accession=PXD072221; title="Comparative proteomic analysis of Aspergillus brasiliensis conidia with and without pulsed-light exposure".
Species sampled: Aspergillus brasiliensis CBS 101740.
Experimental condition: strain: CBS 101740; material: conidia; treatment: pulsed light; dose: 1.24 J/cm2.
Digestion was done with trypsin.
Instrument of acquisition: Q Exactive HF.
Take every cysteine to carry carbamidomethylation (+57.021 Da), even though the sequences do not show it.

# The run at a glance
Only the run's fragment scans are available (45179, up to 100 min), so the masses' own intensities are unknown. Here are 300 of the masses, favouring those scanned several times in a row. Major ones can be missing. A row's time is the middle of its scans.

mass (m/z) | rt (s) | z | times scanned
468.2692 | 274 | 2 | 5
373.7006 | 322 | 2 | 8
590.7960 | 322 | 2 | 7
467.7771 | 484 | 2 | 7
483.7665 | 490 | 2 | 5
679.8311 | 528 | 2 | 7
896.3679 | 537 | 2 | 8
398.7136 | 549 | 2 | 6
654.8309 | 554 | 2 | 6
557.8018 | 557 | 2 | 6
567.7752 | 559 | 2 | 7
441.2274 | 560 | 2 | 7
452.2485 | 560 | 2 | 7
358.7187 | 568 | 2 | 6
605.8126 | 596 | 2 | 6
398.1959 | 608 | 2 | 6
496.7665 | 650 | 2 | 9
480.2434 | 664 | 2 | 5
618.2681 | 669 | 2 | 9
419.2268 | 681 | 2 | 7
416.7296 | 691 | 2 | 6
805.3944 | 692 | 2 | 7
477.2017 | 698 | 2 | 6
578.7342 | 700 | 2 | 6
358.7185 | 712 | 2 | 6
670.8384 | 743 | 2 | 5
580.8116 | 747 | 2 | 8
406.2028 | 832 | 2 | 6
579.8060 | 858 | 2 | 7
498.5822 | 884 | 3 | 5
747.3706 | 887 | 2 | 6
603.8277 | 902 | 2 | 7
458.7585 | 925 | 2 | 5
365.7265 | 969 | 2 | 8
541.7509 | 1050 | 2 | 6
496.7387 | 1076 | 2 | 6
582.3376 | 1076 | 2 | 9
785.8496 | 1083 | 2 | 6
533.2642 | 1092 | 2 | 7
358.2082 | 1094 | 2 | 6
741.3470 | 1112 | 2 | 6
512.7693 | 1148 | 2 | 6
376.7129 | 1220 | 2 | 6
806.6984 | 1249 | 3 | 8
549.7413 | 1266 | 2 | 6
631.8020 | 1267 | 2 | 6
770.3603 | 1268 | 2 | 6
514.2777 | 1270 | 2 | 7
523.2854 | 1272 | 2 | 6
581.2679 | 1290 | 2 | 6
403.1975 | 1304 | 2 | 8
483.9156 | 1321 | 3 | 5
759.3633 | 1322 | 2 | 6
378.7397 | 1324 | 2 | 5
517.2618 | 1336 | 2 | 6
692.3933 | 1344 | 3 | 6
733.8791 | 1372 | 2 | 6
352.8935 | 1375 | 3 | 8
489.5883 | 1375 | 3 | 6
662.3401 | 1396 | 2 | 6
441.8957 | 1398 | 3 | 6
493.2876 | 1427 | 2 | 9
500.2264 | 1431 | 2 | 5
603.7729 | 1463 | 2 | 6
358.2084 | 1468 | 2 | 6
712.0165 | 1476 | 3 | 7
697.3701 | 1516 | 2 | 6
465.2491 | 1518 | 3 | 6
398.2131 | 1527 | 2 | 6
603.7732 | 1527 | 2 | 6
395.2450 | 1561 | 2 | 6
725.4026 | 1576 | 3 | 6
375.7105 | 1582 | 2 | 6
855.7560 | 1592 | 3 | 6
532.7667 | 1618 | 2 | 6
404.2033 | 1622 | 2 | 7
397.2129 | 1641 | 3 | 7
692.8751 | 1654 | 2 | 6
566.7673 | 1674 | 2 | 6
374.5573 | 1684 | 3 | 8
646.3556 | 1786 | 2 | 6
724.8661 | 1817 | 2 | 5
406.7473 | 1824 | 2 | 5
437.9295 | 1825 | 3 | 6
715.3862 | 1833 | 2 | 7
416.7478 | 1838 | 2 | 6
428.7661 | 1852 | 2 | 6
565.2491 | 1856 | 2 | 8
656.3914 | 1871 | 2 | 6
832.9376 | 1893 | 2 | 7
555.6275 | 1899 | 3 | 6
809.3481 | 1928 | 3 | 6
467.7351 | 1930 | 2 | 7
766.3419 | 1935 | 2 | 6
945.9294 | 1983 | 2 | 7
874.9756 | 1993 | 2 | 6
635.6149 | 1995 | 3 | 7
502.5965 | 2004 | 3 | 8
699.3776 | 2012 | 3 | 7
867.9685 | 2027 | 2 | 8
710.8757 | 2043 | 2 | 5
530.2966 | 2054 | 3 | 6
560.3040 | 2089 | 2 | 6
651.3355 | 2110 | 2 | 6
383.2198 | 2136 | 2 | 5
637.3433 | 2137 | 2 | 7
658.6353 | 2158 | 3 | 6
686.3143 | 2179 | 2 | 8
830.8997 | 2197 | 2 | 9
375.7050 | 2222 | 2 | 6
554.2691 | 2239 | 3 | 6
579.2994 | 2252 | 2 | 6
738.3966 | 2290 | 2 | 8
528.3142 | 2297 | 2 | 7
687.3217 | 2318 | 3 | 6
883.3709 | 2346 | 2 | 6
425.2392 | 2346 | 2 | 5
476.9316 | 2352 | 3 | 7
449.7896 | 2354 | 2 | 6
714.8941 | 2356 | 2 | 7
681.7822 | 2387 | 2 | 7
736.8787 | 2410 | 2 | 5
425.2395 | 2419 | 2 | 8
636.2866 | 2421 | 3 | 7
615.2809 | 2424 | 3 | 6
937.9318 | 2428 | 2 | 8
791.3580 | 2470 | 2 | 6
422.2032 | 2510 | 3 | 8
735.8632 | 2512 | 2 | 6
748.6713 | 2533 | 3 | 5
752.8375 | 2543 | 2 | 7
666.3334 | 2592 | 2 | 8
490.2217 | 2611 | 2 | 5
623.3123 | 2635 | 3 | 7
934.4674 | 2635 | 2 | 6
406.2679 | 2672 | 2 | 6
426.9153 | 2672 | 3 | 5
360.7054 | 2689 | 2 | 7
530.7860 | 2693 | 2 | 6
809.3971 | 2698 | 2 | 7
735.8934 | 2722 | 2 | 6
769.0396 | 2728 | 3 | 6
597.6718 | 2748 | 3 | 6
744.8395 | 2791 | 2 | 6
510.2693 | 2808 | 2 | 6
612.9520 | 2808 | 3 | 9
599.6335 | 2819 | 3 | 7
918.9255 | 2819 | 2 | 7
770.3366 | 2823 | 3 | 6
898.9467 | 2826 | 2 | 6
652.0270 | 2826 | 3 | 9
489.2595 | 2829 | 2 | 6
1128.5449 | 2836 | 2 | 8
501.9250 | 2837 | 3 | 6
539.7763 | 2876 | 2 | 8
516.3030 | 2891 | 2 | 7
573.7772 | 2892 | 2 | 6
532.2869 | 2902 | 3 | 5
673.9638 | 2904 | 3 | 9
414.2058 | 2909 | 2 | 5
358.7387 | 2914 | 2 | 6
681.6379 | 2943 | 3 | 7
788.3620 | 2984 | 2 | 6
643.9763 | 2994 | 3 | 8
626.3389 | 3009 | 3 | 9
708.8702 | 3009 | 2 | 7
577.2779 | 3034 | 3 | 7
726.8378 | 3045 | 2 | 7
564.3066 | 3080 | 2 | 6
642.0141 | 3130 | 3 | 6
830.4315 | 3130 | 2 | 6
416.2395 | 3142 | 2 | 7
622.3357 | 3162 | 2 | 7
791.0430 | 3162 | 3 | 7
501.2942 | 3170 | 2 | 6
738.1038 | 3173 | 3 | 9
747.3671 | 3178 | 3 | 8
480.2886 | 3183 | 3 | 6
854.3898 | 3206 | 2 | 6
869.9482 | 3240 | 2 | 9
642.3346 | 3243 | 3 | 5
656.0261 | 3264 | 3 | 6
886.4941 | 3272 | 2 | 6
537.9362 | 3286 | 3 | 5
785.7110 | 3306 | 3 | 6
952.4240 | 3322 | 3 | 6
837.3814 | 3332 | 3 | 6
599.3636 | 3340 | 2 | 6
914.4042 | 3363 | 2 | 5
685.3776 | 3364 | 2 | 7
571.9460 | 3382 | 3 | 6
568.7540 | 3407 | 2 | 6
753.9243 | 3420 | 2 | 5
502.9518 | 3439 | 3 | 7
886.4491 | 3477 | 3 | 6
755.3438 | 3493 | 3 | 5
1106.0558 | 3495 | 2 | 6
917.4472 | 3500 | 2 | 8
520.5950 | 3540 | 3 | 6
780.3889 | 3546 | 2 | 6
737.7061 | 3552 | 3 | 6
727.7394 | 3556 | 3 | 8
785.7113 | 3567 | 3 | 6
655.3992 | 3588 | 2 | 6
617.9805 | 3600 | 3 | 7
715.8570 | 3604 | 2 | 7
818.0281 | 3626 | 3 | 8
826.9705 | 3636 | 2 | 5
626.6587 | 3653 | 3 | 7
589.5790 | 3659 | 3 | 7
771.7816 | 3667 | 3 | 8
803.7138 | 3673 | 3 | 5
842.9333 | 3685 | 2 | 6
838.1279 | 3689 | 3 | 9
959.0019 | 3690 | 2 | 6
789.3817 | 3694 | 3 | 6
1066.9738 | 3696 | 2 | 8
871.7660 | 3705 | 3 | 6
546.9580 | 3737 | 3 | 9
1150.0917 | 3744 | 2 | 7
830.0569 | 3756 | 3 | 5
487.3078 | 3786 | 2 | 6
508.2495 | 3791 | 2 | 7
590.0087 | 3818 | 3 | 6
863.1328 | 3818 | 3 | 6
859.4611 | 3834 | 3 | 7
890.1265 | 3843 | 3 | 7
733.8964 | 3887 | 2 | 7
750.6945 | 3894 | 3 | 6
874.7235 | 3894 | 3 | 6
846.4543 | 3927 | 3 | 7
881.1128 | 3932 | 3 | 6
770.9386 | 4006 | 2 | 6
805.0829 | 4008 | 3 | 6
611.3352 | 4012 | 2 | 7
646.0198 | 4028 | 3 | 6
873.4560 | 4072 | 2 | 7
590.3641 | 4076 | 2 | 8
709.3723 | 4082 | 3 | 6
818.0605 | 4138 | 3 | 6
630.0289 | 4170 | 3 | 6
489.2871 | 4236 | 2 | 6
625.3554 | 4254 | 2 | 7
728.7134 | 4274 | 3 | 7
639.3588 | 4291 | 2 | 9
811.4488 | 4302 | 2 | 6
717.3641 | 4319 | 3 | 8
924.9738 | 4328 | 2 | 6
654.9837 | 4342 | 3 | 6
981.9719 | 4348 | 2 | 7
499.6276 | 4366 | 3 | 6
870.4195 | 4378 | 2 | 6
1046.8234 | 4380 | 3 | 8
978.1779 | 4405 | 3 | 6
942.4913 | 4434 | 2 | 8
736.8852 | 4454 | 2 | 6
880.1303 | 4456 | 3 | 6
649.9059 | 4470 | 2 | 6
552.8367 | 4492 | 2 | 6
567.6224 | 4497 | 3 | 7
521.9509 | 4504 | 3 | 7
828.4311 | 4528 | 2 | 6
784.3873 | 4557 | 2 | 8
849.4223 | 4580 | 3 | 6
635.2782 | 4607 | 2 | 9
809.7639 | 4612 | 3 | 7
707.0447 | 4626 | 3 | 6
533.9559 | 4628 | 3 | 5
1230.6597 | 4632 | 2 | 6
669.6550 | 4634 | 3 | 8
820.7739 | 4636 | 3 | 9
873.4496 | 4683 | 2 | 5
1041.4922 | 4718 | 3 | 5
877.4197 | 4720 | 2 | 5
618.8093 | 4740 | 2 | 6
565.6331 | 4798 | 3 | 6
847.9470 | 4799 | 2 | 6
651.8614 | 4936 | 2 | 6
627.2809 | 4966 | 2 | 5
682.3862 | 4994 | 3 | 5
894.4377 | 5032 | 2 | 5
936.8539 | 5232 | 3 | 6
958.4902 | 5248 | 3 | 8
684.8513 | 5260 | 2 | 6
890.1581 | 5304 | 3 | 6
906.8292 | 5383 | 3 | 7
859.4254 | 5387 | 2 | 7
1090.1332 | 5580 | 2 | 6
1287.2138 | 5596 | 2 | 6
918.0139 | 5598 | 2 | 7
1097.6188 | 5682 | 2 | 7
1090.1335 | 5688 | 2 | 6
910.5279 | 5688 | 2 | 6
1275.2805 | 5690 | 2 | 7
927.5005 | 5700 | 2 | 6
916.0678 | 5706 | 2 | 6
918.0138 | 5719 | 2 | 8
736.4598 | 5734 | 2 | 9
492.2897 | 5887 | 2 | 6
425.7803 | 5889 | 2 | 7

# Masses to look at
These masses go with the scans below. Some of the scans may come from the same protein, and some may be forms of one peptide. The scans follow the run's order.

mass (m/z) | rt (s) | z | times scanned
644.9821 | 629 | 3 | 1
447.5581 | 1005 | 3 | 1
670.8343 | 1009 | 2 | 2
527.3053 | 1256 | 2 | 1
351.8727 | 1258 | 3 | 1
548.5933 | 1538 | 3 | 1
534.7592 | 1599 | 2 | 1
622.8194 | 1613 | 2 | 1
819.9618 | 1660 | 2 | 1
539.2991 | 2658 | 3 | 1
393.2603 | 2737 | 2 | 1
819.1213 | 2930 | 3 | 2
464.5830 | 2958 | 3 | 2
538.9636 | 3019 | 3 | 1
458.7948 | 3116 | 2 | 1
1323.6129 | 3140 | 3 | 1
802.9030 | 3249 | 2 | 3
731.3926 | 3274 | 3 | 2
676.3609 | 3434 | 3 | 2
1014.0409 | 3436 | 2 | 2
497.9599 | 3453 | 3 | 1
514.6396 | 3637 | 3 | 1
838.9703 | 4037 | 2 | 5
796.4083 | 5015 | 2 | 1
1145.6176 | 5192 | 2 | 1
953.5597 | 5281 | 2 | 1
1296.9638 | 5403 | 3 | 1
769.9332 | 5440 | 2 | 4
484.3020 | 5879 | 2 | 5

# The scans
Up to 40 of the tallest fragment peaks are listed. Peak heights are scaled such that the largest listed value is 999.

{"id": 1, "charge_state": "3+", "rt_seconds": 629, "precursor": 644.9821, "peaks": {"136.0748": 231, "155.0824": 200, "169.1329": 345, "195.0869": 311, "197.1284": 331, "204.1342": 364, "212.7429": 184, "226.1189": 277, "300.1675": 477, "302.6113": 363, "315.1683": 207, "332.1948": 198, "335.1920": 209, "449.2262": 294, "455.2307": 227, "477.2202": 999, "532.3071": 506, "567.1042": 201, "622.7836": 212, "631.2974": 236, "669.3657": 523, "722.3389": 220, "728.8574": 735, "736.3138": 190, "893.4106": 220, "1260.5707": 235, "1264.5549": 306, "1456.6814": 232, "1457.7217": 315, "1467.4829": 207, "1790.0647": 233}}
Peaks accounted for: 136.0748 imm(Y) | 155.0824 b2 | 169.1329 internal-PV-CO | 195.0869 internal-GH | 197.1284 internal-PV | 204.1342 y2 | 226.1189 internal-PQ | 315.1683 y3-NH3 | 332.1948 y3 | 335.1920 y6++ | 449.2262 a5 | 455.2307 y8-NH3++ | 477.2202 b5 | 532.3071 y5 | 669.3657 y6 | 728.8574 y13++ | 736.3138 b14-NH3++ | 893.4106 b9 | 1264.5549 b12
Putative IDs:
#1 GPQGHPVYGNEQHSLQGK (probable)
Protein: Glutamate decarboxylase (ASPBRDRAFT_46120, A0A1L9UAY6)

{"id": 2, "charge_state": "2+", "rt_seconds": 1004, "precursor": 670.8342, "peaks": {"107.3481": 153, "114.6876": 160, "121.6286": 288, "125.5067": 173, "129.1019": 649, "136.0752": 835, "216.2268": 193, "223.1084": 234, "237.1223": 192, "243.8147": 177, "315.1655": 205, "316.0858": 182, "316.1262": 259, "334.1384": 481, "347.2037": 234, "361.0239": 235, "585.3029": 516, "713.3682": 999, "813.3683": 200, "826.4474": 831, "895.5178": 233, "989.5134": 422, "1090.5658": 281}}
Peaks accounted for: 136.0752 imm(Y) | 223.1084 a2 | 334.1384 b3-H2O | 347.2037 y3 | 585.3029 y5 | 713.3682 y6 | 826.4474 y7 | 989.5134 y8 | 1090.5658 y9
Putative IDs:
#1 YSTYIQTHATR (secure)
Protein: Glutamate decarboxylase (ASPBRDRAFT_46120, A0A1L9UAY6)

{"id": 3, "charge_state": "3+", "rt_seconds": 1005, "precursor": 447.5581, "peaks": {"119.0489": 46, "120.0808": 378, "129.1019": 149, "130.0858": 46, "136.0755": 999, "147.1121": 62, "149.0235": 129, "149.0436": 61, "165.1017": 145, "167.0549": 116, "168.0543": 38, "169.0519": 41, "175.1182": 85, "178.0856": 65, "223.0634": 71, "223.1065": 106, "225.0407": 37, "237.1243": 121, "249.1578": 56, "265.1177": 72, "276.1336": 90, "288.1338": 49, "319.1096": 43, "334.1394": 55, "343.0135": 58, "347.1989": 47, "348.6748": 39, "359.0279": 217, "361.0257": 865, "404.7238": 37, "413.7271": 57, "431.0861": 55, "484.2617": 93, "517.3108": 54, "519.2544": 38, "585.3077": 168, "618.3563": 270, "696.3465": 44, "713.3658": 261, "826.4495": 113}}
The same neutral mass as scan 2, at another charge and at about the same time. Shared peaks include that scan's y3, y5, y6 and y7.
Peaks accounted for: 136.0755 imm(Y) | 165.1017 y3-H2O++ | 175.1182 y1 | 223.1065 a2 | 237.1243 internal-TY-CO | 265.1177 internal-TY | 334.1394 b3-H2O | 347.1989 y3 | 348.6748 y6-NH3++ | 404.7238 y7-H2O++ | 413.7271 y7++ | 484.2617 y4 | 585.3077 y5 | 713.3658 y6 | 826.4495 y7
Putative IDs:
#1 YSTYIQTHATR (secure)
Protein: Glutamate decarboxylase (ASPBRDRAFT_46120, A0A1L9UAY6)

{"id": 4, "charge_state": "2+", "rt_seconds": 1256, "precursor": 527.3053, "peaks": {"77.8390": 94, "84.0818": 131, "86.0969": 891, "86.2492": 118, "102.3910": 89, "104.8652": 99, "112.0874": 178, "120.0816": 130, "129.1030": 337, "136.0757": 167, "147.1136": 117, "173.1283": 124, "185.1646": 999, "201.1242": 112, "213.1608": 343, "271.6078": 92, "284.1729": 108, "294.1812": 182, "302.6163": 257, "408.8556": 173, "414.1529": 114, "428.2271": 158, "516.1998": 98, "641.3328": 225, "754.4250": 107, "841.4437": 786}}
Peaks accounted for: 84.0818 imm(K-NH3) | 86.0969 imm(L/I) | 129.1030 y1-H2O | 147.1136 y1 | 173.1283 internal-IS-CO | 185.1646 a2 | 201.1242 internal-IS | 213.1608 b2 | 284.1729 y2 | 428.2271 y4 | 641.3328 y6 | 754.4250 y7
Putative IDs:
#1 VISINVSGHK (secure)
Protein: Glutamate decarboxylase (ASPBRDRAFT_46120, A0A1L9UAY6)

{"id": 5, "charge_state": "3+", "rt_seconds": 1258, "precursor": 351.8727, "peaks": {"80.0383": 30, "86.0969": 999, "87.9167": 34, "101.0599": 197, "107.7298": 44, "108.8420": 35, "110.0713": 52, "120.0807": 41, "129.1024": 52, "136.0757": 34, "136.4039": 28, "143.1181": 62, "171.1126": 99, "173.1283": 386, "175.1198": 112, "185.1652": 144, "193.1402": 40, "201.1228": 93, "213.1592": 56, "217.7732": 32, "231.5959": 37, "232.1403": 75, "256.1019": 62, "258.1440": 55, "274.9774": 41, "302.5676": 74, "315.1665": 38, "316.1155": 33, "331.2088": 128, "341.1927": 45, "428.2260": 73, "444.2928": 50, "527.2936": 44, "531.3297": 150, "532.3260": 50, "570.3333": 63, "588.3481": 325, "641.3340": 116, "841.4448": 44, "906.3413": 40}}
Same neutral mass as scan 4, at another charge and at about the same time. Recurring here: scan 4's b2, y4 and y6.
Peaks accounted for: 86.0969 imm(L/I) | 110.0713 imm(H) | 129.1024 y1-H2O | 185.1652 a2 | 213.1592 b2 | 315.1665 internal-SIN | 341.1927 y3 | 428.2260 y4 | 527.2936 y5 | 641.3340 y6 | 841.4448 y8
Putative IDs:
#1 VISINVSGHK (secure)
Protein: Glutamate decarboxylase (ASPBRDRAFT_46120, A0A1L9UAY6)

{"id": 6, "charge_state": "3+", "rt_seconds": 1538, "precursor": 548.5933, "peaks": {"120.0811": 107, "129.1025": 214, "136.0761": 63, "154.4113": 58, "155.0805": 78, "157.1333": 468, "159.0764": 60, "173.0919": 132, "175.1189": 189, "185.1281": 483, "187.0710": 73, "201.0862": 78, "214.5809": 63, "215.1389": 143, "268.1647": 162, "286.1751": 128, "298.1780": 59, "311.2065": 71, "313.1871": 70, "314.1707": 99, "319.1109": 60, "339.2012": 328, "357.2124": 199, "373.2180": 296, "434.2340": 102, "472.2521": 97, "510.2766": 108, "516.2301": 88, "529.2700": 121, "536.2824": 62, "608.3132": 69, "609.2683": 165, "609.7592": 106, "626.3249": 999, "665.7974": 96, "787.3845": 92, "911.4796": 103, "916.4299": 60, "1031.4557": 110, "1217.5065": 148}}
Peaks accounted for: 136.0761 imm(Y) | 157.1333 a2 | 159.0764 internal-GE-CO | 173.0919 internal-AE-CO | 175.1189 y1 | 185.1281 b2 | 187.0710 internal-GE | 201.0862 internal-AE | 286.1751 a3 | 314.1707 b3 | 373.2180 y3 | 510.2766 y4 | 516.2301 y8++ | 609.2683 y10++ | 665.7974 y11++ | 787.3845 y6 | 916.4299 y7 | 1031.4557 y8 | 1217.5065 y10
Putative IDs:
#1 IAELGEDEYNHPTR (secure)
Protein: Peptide hydrolase (ASPBRDRAFT_33045, A0A1L9U9T4)
Likely co-fragmented peptide: LATAIPGPNNK/2 at m/z 548.31, with 357.2124 b4 | 472.2521 y4 | 529.2700 y5 | 626.3249 y6

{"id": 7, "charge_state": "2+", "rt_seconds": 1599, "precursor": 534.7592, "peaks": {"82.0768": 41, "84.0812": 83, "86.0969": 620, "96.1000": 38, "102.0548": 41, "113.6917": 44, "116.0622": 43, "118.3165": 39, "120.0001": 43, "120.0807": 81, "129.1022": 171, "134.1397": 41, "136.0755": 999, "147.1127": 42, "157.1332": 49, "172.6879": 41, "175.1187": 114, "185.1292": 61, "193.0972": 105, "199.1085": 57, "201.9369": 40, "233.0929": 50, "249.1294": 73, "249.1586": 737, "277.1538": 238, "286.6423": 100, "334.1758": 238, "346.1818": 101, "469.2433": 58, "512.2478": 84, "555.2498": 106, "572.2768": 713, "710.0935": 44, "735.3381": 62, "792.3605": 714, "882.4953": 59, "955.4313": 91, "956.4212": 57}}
Peaks accounted for: 86.0969 imm(L/I) | 102.0548 imm(E) | 136.0755 imm(Y) | 175.1187 y1 | 249.1586 a2 | 277.1538 b2 | 286.6423 y5++ | 334.1758 b3 | 346.1818 y3 | 555.2498 y5-NH3 | 572.2768 y5 | 735.3381 y6 | 792.3605 y7 | 955.4313 y8
Putative IDs:
#1 LYGYPENGR (secure)
Protein: Elongation factor 1-gamma (ASPBRDRAFT_132450, A0A1L9UBW1)

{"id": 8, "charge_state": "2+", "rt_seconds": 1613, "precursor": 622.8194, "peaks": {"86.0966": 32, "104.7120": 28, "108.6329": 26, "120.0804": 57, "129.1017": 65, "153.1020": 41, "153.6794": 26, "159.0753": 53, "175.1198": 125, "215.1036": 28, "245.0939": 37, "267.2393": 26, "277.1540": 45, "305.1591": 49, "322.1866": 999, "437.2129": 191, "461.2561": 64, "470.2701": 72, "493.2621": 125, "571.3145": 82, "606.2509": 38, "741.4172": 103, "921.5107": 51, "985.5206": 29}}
Peaks accounted for: 86.0966 imm(L/I) | 159.0753 b2 | 175.1198 y1 | 461.2561 y9-CH4SO++ | 470.2701 y4 | 493.2621 y9++ | 571.3145 y5 | 741.4172 y7 | 921.5107 y9-CH4SO | 985.5206 y9
Putative IDs:
#1 SATPM[Oxidation]GLTPPTR (secure)
Protein: Peptide hydrolase (ASPBRDRAFT_33045, A0A1L9U9T4)

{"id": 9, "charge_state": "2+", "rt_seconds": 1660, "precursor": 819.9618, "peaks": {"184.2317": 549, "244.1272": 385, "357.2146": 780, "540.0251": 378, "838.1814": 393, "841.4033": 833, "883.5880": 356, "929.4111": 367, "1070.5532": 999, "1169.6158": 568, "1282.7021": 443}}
Peaks accounted for: 244.1272 b3 | 357.2146 b4 | 841.4033 y7 | 1070.5532 y9 | 1169.6158 y10 | 1282.7021 y11
Putative IDs:
#1 GSVLIVTKPDQTQPR (probable)
Protein: PhoD-like phosphatase domain-containing protein (ASPBRDRAFT_54107, A0A1L9UR14)

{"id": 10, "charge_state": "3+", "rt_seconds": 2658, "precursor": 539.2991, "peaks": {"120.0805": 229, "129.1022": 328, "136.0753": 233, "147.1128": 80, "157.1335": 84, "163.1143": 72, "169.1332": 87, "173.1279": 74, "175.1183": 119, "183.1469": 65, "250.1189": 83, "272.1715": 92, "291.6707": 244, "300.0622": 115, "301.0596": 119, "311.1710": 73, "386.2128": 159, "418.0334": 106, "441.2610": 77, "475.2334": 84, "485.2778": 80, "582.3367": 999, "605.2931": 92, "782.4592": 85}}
Peaks accounted for: 136.0753 imm(Y) | 175.1183 y1 | 250.1189 a2 | 272.1715 y2 | 291.6707 y5++ | 311.1710 internal-PVN | 386.2128 y3 | 441.2610 y8++ | 485.2778 y4 | 582.3367 y5 | 782.4592 y7
Putative IDs:
#1 NYKIESVSIPVNPR (secure)
Protein: RRM domain-containing protein (ASPBRDRAFT_46818, A0A1L9UAN2)

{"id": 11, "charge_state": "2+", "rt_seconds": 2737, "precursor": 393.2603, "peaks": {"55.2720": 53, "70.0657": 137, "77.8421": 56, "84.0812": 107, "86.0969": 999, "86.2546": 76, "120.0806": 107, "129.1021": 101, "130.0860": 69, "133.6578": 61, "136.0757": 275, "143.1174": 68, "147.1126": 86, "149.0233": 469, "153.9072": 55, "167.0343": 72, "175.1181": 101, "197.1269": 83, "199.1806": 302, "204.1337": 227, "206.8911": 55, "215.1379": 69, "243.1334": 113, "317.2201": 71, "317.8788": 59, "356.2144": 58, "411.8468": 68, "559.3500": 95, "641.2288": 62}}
Peaks accounted for: 84.0812 imm(K-NH3) | 86.0969 imm(L/I) | 129.1021 y1-H2O | 130.0860 y1-NH3 | 147.1126 y1 | 199.1806 a2 | 204.1337 y2 | 215.1379 internal-IE-CO | 243.1334 internal-IE | 317.2201 y3 | 356.2144 b3 | 559.3500 y5
Putative IDs:
#1 LIELIGK (probable)
Protein: Class E vacuolar protein-sorting machinery protein HSE1 (ASPBRDRAFT_37047, A0A1L9V1P0)

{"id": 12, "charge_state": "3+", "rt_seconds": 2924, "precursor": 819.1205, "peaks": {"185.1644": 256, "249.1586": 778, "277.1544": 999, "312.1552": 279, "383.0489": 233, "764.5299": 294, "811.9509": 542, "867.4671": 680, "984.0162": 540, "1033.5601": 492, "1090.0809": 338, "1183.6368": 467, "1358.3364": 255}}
Peaks accounted for: 249.1586 a2 | 277.1544 b2 | 312.1552 internal-PVD | 811.9509 y14++ | 867.4671 y15-NH3++ | 984.0162 y17++ | 1033.5601 y18++ | 1090.0809 y19++ | 1183.6368 y10
Putative IDs:
#1 YLIVTDQPVDKPLKIEETTPR (uncertain)
Protein: DUF1682 domain protein (ASPBRDRAFT_126970, A0A1L9UGQ9), if the peptide is right

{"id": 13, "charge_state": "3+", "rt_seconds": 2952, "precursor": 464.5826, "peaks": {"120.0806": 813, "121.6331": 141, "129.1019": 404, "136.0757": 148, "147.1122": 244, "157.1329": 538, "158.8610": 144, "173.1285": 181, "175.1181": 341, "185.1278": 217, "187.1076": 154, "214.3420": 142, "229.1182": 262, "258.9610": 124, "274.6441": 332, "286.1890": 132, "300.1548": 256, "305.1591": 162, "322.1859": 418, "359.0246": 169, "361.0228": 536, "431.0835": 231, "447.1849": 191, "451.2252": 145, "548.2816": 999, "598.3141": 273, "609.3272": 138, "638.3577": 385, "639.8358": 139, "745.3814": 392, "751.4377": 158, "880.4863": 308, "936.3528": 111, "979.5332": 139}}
Peaks accounted for: 120.0806 imm(F) | 175.1181 y1 | 274.6441 y4++ | 305.1591 y2-NH3 | 322.1859 y2 | 447.1849 internal-PSDF | 451.2252 y3 | 548.2816 y4 | 598.3141 b6 | 745.3814 b7
Putative IDs:
#1 KVAPSDFVPEFR (secure)
Protein: Uncharacterized protein (ASPBRDRAFT_452865, A0A1L9US92)

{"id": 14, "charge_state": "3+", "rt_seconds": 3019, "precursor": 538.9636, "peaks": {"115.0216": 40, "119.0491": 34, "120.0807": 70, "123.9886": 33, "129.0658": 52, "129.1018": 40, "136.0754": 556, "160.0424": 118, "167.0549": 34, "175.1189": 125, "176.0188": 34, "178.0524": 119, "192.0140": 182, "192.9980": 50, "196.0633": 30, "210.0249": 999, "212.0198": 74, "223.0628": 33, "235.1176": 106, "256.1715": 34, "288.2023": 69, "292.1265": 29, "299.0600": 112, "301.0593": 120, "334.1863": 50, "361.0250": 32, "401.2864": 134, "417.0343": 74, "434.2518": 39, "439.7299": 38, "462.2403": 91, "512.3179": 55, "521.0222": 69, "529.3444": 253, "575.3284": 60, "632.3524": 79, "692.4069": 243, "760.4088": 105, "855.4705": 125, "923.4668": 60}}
Peaks accounted for: 129.0658 b2 | 136.0754 imm(Y) | 175.1189 y1 | 235.1176 internal-PH | 288.2023 y2 | 292.1265 internal-QY | 334.1863 internal-PHV | 401.2864 y3 | 434.2518 a5 | 462.2403 b5 | 512.3179 y4-NH3 | 529.3444 y4 | 575.3284 b6 | 632.3524 b7 | 692.4069 y5 | 760.4088 b8 | 855.4705 y6 | 923.4668 b9
Putative IDs:
#1 GAPHVIGQYYQLIR (secure)
Protein: Glutamate decarboxylase (ASPBRDRAFT_46120, A0A1L9UAY6)

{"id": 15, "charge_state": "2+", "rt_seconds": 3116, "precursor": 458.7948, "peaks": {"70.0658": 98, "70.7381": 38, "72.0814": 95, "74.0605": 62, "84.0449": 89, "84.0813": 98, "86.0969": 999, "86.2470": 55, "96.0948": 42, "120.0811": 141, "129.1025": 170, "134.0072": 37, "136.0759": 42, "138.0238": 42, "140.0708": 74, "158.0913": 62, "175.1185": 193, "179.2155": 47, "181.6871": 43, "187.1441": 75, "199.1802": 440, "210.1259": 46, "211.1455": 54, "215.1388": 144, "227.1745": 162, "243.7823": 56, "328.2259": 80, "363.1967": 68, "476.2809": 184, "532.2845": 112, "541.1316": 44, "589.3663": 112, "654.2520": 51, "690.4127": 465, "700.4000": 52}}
Peaks accounted for: 74.0605 imm(T) | 86.0969 imm(L/I) | 158.0913 y1-NH3 | 175.1185 y1 | 187.1441 internal-LT-CO | 199.1802 a2 | 215.1388 internal-LT | 227.1745 b2 | 328.2259 b3 | 363.1967 y3 | 476.2809 y4 | 589.3663 y5 | 690.4127 y6
Putative IDs:
#1 LLTLLSTR (secure)
Protein: Class E vacuolar protein-sorting machinery protein HSE1 (ASPBRDRAFT_37047, A0A1L9V1P0)

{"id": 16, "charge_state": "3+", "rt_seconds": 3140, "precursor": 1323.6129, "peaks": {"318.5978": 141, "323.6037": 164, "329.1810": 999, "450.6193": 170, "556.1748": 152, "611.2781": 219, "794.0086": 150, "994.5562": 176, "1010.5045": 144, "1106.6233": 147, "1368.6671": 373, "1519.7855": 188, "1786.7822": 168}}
Peaks accounted for: 329.1810 y4 | 611.2781 internal-PAQENA | 1010.5045 y11 | 1368.6671 b14
Putative IDs:
#1 VAIDSPGKEDDAVAPAETETETTEQATEAPAQENAAPAAA picked at isotope +2 (uncertain)
Protein: RRM domain-containing protein (ASPBRDRAFT_46818, A0A1L9UAN2), if the peptide is right

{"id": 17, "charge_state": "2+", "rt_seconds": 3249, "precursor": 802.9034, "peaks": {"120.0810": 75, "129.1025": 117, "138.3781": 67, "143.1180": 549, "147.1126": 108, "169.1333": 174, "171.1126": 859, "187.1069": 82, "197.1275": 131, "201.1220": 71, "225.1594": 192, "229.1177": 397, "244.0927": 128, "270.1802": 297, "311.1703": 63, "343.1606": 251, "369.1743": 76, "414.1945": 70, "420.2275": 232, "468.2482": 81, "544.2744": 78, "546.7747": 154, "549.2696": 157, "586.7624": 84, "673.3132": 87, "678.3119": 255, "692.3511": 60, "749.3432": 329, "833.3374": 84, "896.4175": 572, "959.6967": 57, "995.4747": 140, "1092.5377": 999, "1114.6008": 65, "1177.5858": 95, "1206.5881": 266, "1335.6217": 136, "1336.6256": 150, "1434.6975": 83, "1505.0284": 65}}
Peaks accounted for: 120.0810 imm(F) | 129.1025 y1-H2O | 143.1180 a2 | 147.1126 y1 | 169.1333 internal-PV-CO | 171.1126 b2 | 197.1275 internal-PV | 201.1220 internal-VE-CO | 229.1177 internal-VE | 244.0927 internal-EN | 270.1802 b3 | 311.1703 internal-NPV | 343.1606 internal-VEN | 420.2275 y3 | 544.2744 internal-PVFAE | 546.7747 y9++ | 549.2696 y4 | 678.3119 y5 | 749.3432 y6 | 896.4175 y7 | 1092.5377 y9 | 1206.5881 y10 | 1335.6217 y11 | 1336.6256 y11 13C | 1434.6975 y12
Putative IDs:
#1 AVVENPVFAEECIK (secure)
Protein: Elongation factor 1-gamma (ASPBRDRAFT_132450, A0A1L9UBW1)

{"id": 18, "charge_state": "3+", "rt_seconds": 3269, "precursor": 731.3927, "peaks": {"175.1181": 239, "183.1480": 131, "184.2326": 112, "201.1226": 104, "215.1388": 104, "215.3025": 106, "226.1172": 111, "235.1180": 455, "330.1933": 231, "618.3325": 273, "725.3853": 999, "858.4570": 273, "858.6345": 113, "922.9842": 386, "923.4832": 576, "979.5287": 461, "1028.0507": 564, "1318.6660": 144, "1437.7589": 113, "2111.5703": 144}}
Peaks accounted for: 175.1181 y1 | 235.1180 b2 | 330.1933 b3-H2O | 618.3325 y4 | 725.3853 prec-H2O+++ | 858.4570 y14++ | 922.9842 y15++ | 923.4832 y15++ 13C | 979.5287 y16++ | 1028.0507 y17++ | 1318.6660 y10
Putative IDs:
#1 HPLEALGRPEFVLDEWKR (probable)
Protein: Elongation factor 1-gamma (ASPBRDRAFT_132450, A0A1L9UBW1)

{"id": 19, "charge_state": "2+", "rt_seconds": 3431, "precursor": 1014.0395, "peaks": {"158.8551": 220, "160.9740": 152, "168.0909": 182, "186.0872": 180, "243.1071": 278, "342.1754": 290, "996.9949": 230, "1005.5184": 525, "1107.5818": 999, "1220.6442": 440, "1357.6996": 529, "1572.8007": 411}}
Peaks accounted for: 186.0872 b2 | 243.1071 b3 | 342.1754 b4 | 1005.5184 prec-NH3++ | 1107.5818 y10 | 1220.6442 y11 | 1357.6996 y12 | 1572.8007 y14
Putative IDs:
#1 NAGVLNTHLTANTFLVGER (probable)
Protein: Elongation factor 1-gamma (ASPBRDRAFT_132450, A0A1L9UBW1)

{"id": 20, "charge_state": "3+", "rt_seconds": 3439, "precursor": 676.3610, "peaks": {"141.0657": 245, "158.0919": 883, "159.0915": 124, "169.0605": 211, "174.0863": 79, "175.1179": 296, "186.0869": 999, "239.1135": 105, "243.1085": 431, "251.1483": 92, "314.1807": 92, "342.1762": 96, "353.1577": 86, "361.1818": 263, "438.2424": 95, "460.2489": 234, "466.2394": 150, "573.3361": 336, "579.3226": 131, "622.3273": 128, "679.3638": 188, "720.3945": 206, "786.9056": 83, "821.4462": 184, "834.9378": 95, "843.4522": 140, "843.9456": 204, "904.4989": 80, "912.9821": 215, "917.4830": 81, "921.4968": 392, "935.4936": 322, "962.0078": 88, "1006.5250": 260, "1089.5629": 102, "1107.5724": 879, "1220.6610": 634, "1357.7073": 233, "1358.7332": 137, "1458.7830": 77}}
The same neutral mass as scan 19, in a different charge state and at about the same time. Recurring here: that scan's b2, b3, b4, y10, y11 and y12.
Peaks accounted for: 158.0919 a2 | 169.0605 b2-NH3 | 175.1179 y1 | 186.0869 b2 | 239.1135 internal-TH | 243.1085 b3 | 251.1483 internal-HL | 314.1807 a4 | 342.1762 b4 | 353.1577 internal-NTH | 361.1818 y3 | 460.2489 y4 | 466.2394 internal-LNTH | 573.3361 y5 | 679.3638 y12++ | 720.3945 y6 | 786.9056 y14++ | 821.4462 y7 | 834.9378 y15-NH3++ | 843.4522 y15++ | 912.9821 y17-NH3++ | 917.4830 y8-H2O | 921.4968 y17++ | 935.4936 y8 | 1006.5250 y9 | 1089.5629 y10-H2O | 1107.5724 y10 | 1220.6610 y11 | 1357.7073 y12 | 1458.7830 y13
Putative IDs:
#1 NAGVLNTHLTANTFLVGER (secure)
Protein: Elongation factor 1-gamma (ASPBRDRAFT_132450, A0A1L9UBW1)

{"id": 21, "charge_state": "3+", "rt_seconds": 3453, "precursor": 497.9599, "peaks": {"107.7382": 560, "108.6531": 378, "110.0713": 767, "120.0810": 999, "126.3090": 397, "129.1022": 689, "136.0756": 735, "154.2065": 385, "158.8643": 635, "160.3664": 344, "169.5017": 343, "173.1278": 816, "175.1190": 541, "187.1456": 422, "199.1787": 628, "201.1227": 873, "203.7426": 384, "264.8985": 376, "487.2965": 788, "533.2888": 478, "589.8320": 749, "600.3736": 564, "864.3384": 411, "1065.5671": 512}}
Peaks accounted for: 110.0713 imm(H) | 173.1278 a2 | 175.1190 y1 | 201.1227 b2 | 487.2965 y5 | 533.2888 y11++ | 589.8320 y12++ | 600.3736 y6 | 1065.5671 y11
Putative IDs:
#1 VTILGGDVHLAAIGR (probable)
Protein: PhoD-like phosphatase domain-containing protein (ASPBRDRAFT_54107, A0A1L9UR14)

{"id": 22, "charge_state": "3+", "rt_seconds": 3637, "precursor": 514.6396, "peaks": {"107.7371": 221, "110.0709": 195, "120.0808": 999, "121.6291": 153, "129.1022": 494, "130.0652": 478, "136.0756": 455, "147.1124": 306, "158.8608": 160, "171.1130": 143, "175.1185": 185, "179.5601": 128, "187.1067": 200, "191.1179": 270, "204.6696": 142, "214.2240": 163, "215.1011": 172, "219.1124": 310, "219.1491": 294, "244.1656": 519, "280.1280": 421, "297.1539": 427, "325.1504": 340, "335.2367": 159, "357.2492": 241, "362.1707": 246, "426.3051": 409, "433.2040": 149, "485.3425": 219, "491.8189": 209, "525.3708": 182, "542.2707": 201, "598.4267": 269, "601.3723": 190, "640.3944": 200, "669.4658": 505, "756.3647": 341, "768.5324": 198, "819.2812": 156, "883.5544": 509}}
Peaks accounted for: 120.0808 imm(F) | 129.1022 y1-H2O | 147.1124 y1 | 171.1130 internal-VA | 187.1067 internal-VD-CO | 191.1179 internal-AF-CO | 215.1011 internal-VD | 219.1124 internal-AF | 244.1656 y2 | 325.1504 b3-NH3 | 335.2367 y6++ | 357.2492 y3 | 362.1707 internal-FVD | 426.3051 internal-AIKL | 433.2040 internal-AFVD | 485.3425 y4 | 491.8189 y9++ | 542.2707 b5-H2O | 598.4267 y5 | 669.4658 y6 | 756.3647 b7-H2O | 768.5324 y7 | 883.5544 y8
Putative IDs:
#1 QNVAFVDVAIKLPK (secure)
Protein: DUF1682 domain protein (ASPBRDRAFT_126970, A0A1L9UGQ9)

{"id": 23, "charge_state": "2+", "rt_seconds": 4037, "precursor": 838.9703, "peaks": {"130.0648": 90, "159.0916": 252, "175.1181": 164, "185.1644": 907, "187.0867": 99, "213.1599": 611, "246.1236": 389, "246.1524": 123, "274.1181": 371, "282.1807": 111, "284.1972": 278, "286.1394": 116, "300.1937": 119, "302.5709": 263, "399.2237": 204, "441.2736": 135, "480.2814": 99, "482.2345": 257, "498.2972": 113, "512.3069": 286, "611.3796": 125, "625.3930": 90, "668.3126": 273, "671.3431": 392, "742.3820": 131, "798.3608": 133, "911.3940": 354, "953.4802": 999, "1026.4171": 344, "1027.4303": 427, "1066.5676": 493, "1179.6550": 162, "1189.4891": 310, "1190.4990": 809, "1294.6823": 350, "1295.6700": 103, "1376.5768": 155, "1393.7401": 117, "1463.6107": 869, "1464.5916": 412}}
Peaks accounted for: none
Putative IDs: not identified

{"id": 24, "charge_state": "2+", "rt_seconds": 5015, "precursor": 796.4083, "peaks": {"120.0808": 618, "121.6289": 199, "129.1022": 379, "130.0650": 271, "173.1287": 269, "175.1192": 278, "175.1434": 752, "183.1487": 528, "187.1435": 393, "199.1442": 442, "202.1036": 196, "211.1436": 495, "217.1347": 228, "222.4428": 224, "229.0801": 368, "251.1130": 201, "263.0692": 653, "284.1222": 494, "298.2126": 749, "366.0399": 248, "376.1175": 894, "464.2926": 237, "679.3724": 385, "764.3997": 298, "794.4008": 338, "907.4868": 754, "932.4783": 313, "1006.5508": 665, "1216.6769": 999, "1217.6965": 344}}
Peaks accounted for: 120.0808 imm(F) | 129.1022 y1-H2O | 229.0801 b2 | 376.1175 b3 | 464.2926 y4 | 679.3724 y7 | 764.3997 prec-CH4SO++ | 794.4008 y8 | 907.4868 y9 | 1006.5508 y10 | 1216.6769 y12
Putative IDs:
#1 [Acetyl]-ADM[Oxidation]PIVLDGGTGFLK (secure)
Protein: Actin-related protein 2 (ASPBRDRAFT_671079, A0A1L9UPG0)

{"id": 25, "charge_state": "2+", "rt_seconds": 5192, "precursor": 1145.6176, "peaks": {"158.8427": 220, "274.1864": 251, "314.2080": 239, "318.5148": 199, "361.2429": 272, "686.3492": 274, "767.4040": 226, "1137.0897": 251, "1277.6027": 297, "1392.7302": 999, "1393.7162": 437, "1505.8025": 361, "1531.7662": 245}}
Peaks accounted for: 274.1864 y2 | 686.3492 y5 | 1137.0897 prec-NH3++ | 1392.7302 b13 | 1505.8025 b14
Putative IDs:
#1 KRSLSVTAEGPHEIVWPEVR (uncertain)
Protein: CN hydrolase domain-containing protein (ASPBRDRAFT_205607, A0A1L9UNU4), if the peptide is right

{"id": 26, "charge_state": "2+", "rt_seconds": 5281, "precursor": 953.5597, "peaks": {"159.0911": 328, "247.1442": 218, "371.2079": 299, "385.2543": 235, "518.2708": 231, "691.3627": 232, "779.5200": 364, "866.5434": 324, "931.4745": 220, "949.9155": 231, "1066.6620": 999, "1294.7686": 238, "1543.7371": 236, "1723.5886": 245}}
Peaks accounted for: 159.0911 imm(W) | 371.2079 b3 | 385.2543 y3 | 779.5200 y7 | 866.5434 y8 | 1066.6620 y10
Putative IDs:
#1 LAWLENILSSPIIAPIR (probable)
Protein: PhoD-like phosphatase domain-containing protein (ASPBRDRAFT_54107, A0A1L9UR14)

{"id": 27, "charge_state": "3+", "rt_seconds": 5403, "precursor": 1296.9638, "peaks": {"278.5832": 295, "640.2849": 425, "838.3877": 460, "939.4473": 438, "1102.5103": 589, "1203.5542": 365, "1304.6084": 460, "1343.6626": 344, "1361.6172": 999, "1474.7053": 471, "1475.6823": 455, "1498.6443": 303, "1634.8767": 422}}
Peaks accounted for: 838.3877 y7 | 939.4473 y8 | 1102.5103 y9 | 1203.5542 y10 | 1304.6084 y11 | 1361.6172 y12 | 1474.7053 y13
Putative IDs:
#1 YVIDPQEAVDLVDENTVGICAILGTTYTGQYEDVK (uncertain)
Protein: Glutamate decarboxylase (ASPBRDRAFT_46120, A0A1L9UAY6), if the peptide is right

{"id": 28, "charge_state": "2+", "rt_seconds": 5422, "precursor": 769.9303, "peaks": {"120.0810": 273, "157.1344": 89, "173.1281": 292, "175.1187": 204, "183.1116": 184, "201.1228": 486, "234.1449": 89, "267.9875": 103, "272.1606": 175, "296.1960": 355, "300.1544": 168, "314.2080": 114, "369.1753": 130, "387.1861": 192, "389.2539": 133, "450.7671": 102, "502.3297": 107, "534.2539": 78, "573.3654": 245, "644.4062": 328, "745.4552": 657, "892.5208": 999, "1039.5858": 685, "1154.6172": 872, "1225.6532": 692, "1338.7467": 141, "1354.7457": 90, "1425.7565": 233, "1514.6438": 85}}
Peaks accounted for: 120.0810 imm(F) | 173.1281 a2 | 175.1187 y1 | 183.1116 b2-H2O | 201.1228 b2 | 272.1606 internal-SLA | 296.1960 b3-H2O | 300.1544 internal-LAD | 314.2080 b3 | 387.1861 internal-SLAD | 389.2539 y3 | 502.3297 y4 | 573.3654 y5 | 644.4062 y6 | 745.4552 y7 | 892.5208 y8 | 1039.5858 y9 | 1154.6172 y10 | 1225.6532 y11 | 1338.7467 y12 | 1425.7565 y13
Putative IDs:
#1 ISLADFFTAALLTR (secure)
Protein: Elongation factor 1-gamma (ASPBRDRAFT_132450, A0A1L9UBW1)

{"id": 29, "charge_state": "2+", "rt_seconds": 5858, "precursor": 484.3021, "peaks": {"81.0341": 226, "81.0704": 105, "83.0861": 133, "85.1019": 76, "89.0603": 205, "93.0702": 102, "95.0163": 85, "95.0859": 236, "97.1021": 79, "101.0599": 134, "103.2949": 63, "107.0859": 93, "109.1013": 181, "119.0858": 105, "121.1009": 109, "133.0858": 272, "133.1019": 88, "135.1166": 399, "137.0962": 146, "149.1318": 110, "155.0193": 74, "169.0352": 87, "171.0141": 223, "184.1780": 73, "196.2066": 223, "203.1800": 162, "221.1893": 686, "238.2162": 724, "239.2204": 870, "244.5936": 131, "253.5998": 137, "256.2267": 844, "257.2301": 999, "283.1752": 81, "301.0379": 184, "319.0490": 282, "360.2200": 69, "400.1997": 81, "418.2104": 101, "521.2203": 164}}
Peaks accounted for: none
Putative IDs: not identified

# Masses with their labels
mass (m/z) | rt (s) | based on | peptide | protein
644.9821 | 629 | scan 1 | GPQGHPVYGNEQHSLQGK | Glutamate decarboxylase (A0A1L9UAY6)
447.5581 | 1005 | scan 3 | YSTYIQTHATR | Glutamate decarboxylase (A0A1L9UAY6)
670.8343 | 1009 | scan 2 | YSTYIQTHATR | Glutamate decarboxylase (A0A1L9UAY6)
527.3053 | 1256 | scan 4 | VISINVSGHK | Glutamate decarboxylase (A0A1L9UAY6)
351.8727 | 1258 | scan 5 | VISINVSGHK | Glutamate decarboxylase (A0A1L9UAY6)
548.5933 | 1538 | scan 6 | IAELGEDEYNHPTR | Peptide hydrolase (A0A1L9U9T4)
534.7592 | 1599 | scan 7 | LYGYPENGR | Elongation factor 1-gamma (A0A1L9UBW1)
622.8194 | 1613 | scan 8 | SATPM[Oxidation]GLTPPTR | Peptide hydrolase (A0A1L9U9T4)
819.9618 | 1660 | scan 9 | GSVLIVTKPDQTQPR | PhoD-like phosphatase domain-containing protein (A0A1L9UR14)
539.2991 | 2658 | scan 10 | NYKIESVSIPVNPR | RRM domain-containing protein (A0A1L9UAN2)
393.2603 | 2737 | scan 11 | LIELIGK | Class E vacuolar protein-sorting machinery protein HSE1 (A0A1L9V1P0)
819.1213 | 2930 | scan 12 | YLIVTDQPVDKPLKIEETTPR (uncertain) | DUF1682 domain protein (A0A1L9UGQ9), if the peptide is right
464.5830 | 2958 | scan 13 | KVAPSDFVPEFR | Uncharacterized protein (A0A1L9US92)
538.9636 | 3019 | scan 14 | GAPHVIGQYYQLIR | Glutamate decarboxylase (A0A1L9UAY6)
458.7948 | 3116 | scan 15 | LLTLLSTR | Class E vacuolar protein-sorting machinery protein HSE1 (A0A1L9V1P0)
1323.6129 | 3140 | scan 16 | VAIDSPGKEDDAVAPAETETETTEQATEAPAQENAAPAAA picked at isotope +2 (uncertain) | RRM domain-containing protein (A0A1L9UAN2), if the peptide is right
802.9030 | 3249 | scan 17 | AVVENPVFAEECIK | Elongation factor 1-gamma (A0A1L9UBW1)
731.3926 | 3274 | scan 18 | HPLEALGRPEFVLDEWKR | Elongation factor 1-gamma (A0A1L9UBW1)
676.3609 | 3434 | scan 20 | NAGVLNTHLTANTFLVGER | Elongation factor 1-gamma (A0A1L9UBW1)
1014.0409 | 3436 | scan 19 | NAGVLNTHLTANTFLVGER | Elongation factor 1-gamma (A0A1L9UBW1)
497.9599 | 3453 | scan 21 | VTILGGDVHLAAIGR | PhoD-like phosphatase domain-containing protein (A0A1L9UR14)
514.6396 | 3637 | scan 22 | QNVAFVDVAIKLPK | DUF1682 domain protein (A0A1L9UGQ9)
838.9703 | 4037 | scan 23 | no label | -
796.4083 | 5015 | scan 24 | [Acetyl]-ADM[Oxidation]PIVLDGGTGFLK | Actin-related protein 2 (A0A1L9UPG0)
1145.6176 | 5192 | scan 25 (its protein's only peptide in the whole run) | KRSLSVTAEGPHEIVWPEVR (uncertain) | CN hydrolase domain-containing protein (A0A1L9UNU4), if the peptide is right (rests on one peptide)
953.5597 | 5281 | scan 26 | LAWLENILSSPIIAPIR | PhoD-like phosphatase domain-containing protein (A0A1L9UR14)
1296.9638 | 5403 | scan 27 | YVIDPQEAVDLVDENTVGICAILGTTYTGQYEDVK (uncertain) | Glutamate decarboxylase (A0A1L9UAY6), if the peptide is right
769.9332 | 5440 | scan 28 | ISLADFFTAALLTR | Elongation factor 1-gamma (A0A1L9UBW1)
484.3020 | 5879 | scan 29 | no label | -

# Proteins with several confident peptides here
- Scans 1, 2, 3, 4, 5 and 14: 4 peptides of Glutamate decarboxylase (ASPBRDRAFT_46120, A0A1L9UAY6). These scans cover residues 283-292, 336-349 and 473-501 of its 509 residues. Scan 27 may belong here too.
- Scans 6 and 8: 2 peptides of Peptide hydrolase (ASPBRDRAFT_33045, A0A1L9U9T4). These scans cover residues 67-80 and 133-144 of its 507 residues.
- Scans 7, 17, 18, 19, 20 and 28: 5 peptides of Elongation factor 1-gamma (ASPBRDRAFT_132450, A0A1L9UBW1). These scans cover residues 6-14, 141-173, 205-218 and 250-267 of its 409 residues.
- Scans 9, 21 and 26: 3 peptides of PhoD-like phosphatase domain-containing protein (ASPBRDRAFT_54107, A0A1L9UR14). These scans cover residues 47-61, 425-441 and 498-512 of its 722 residues.
- Scans 11 and 15: 2 peptides of Class E vacuolar protein-sorting machinery protein HSE1 (ASPBRDRAFT_37047, A0A1L9V1P0). These scans cover residues 301-308 and 334-340 of its 612 residues.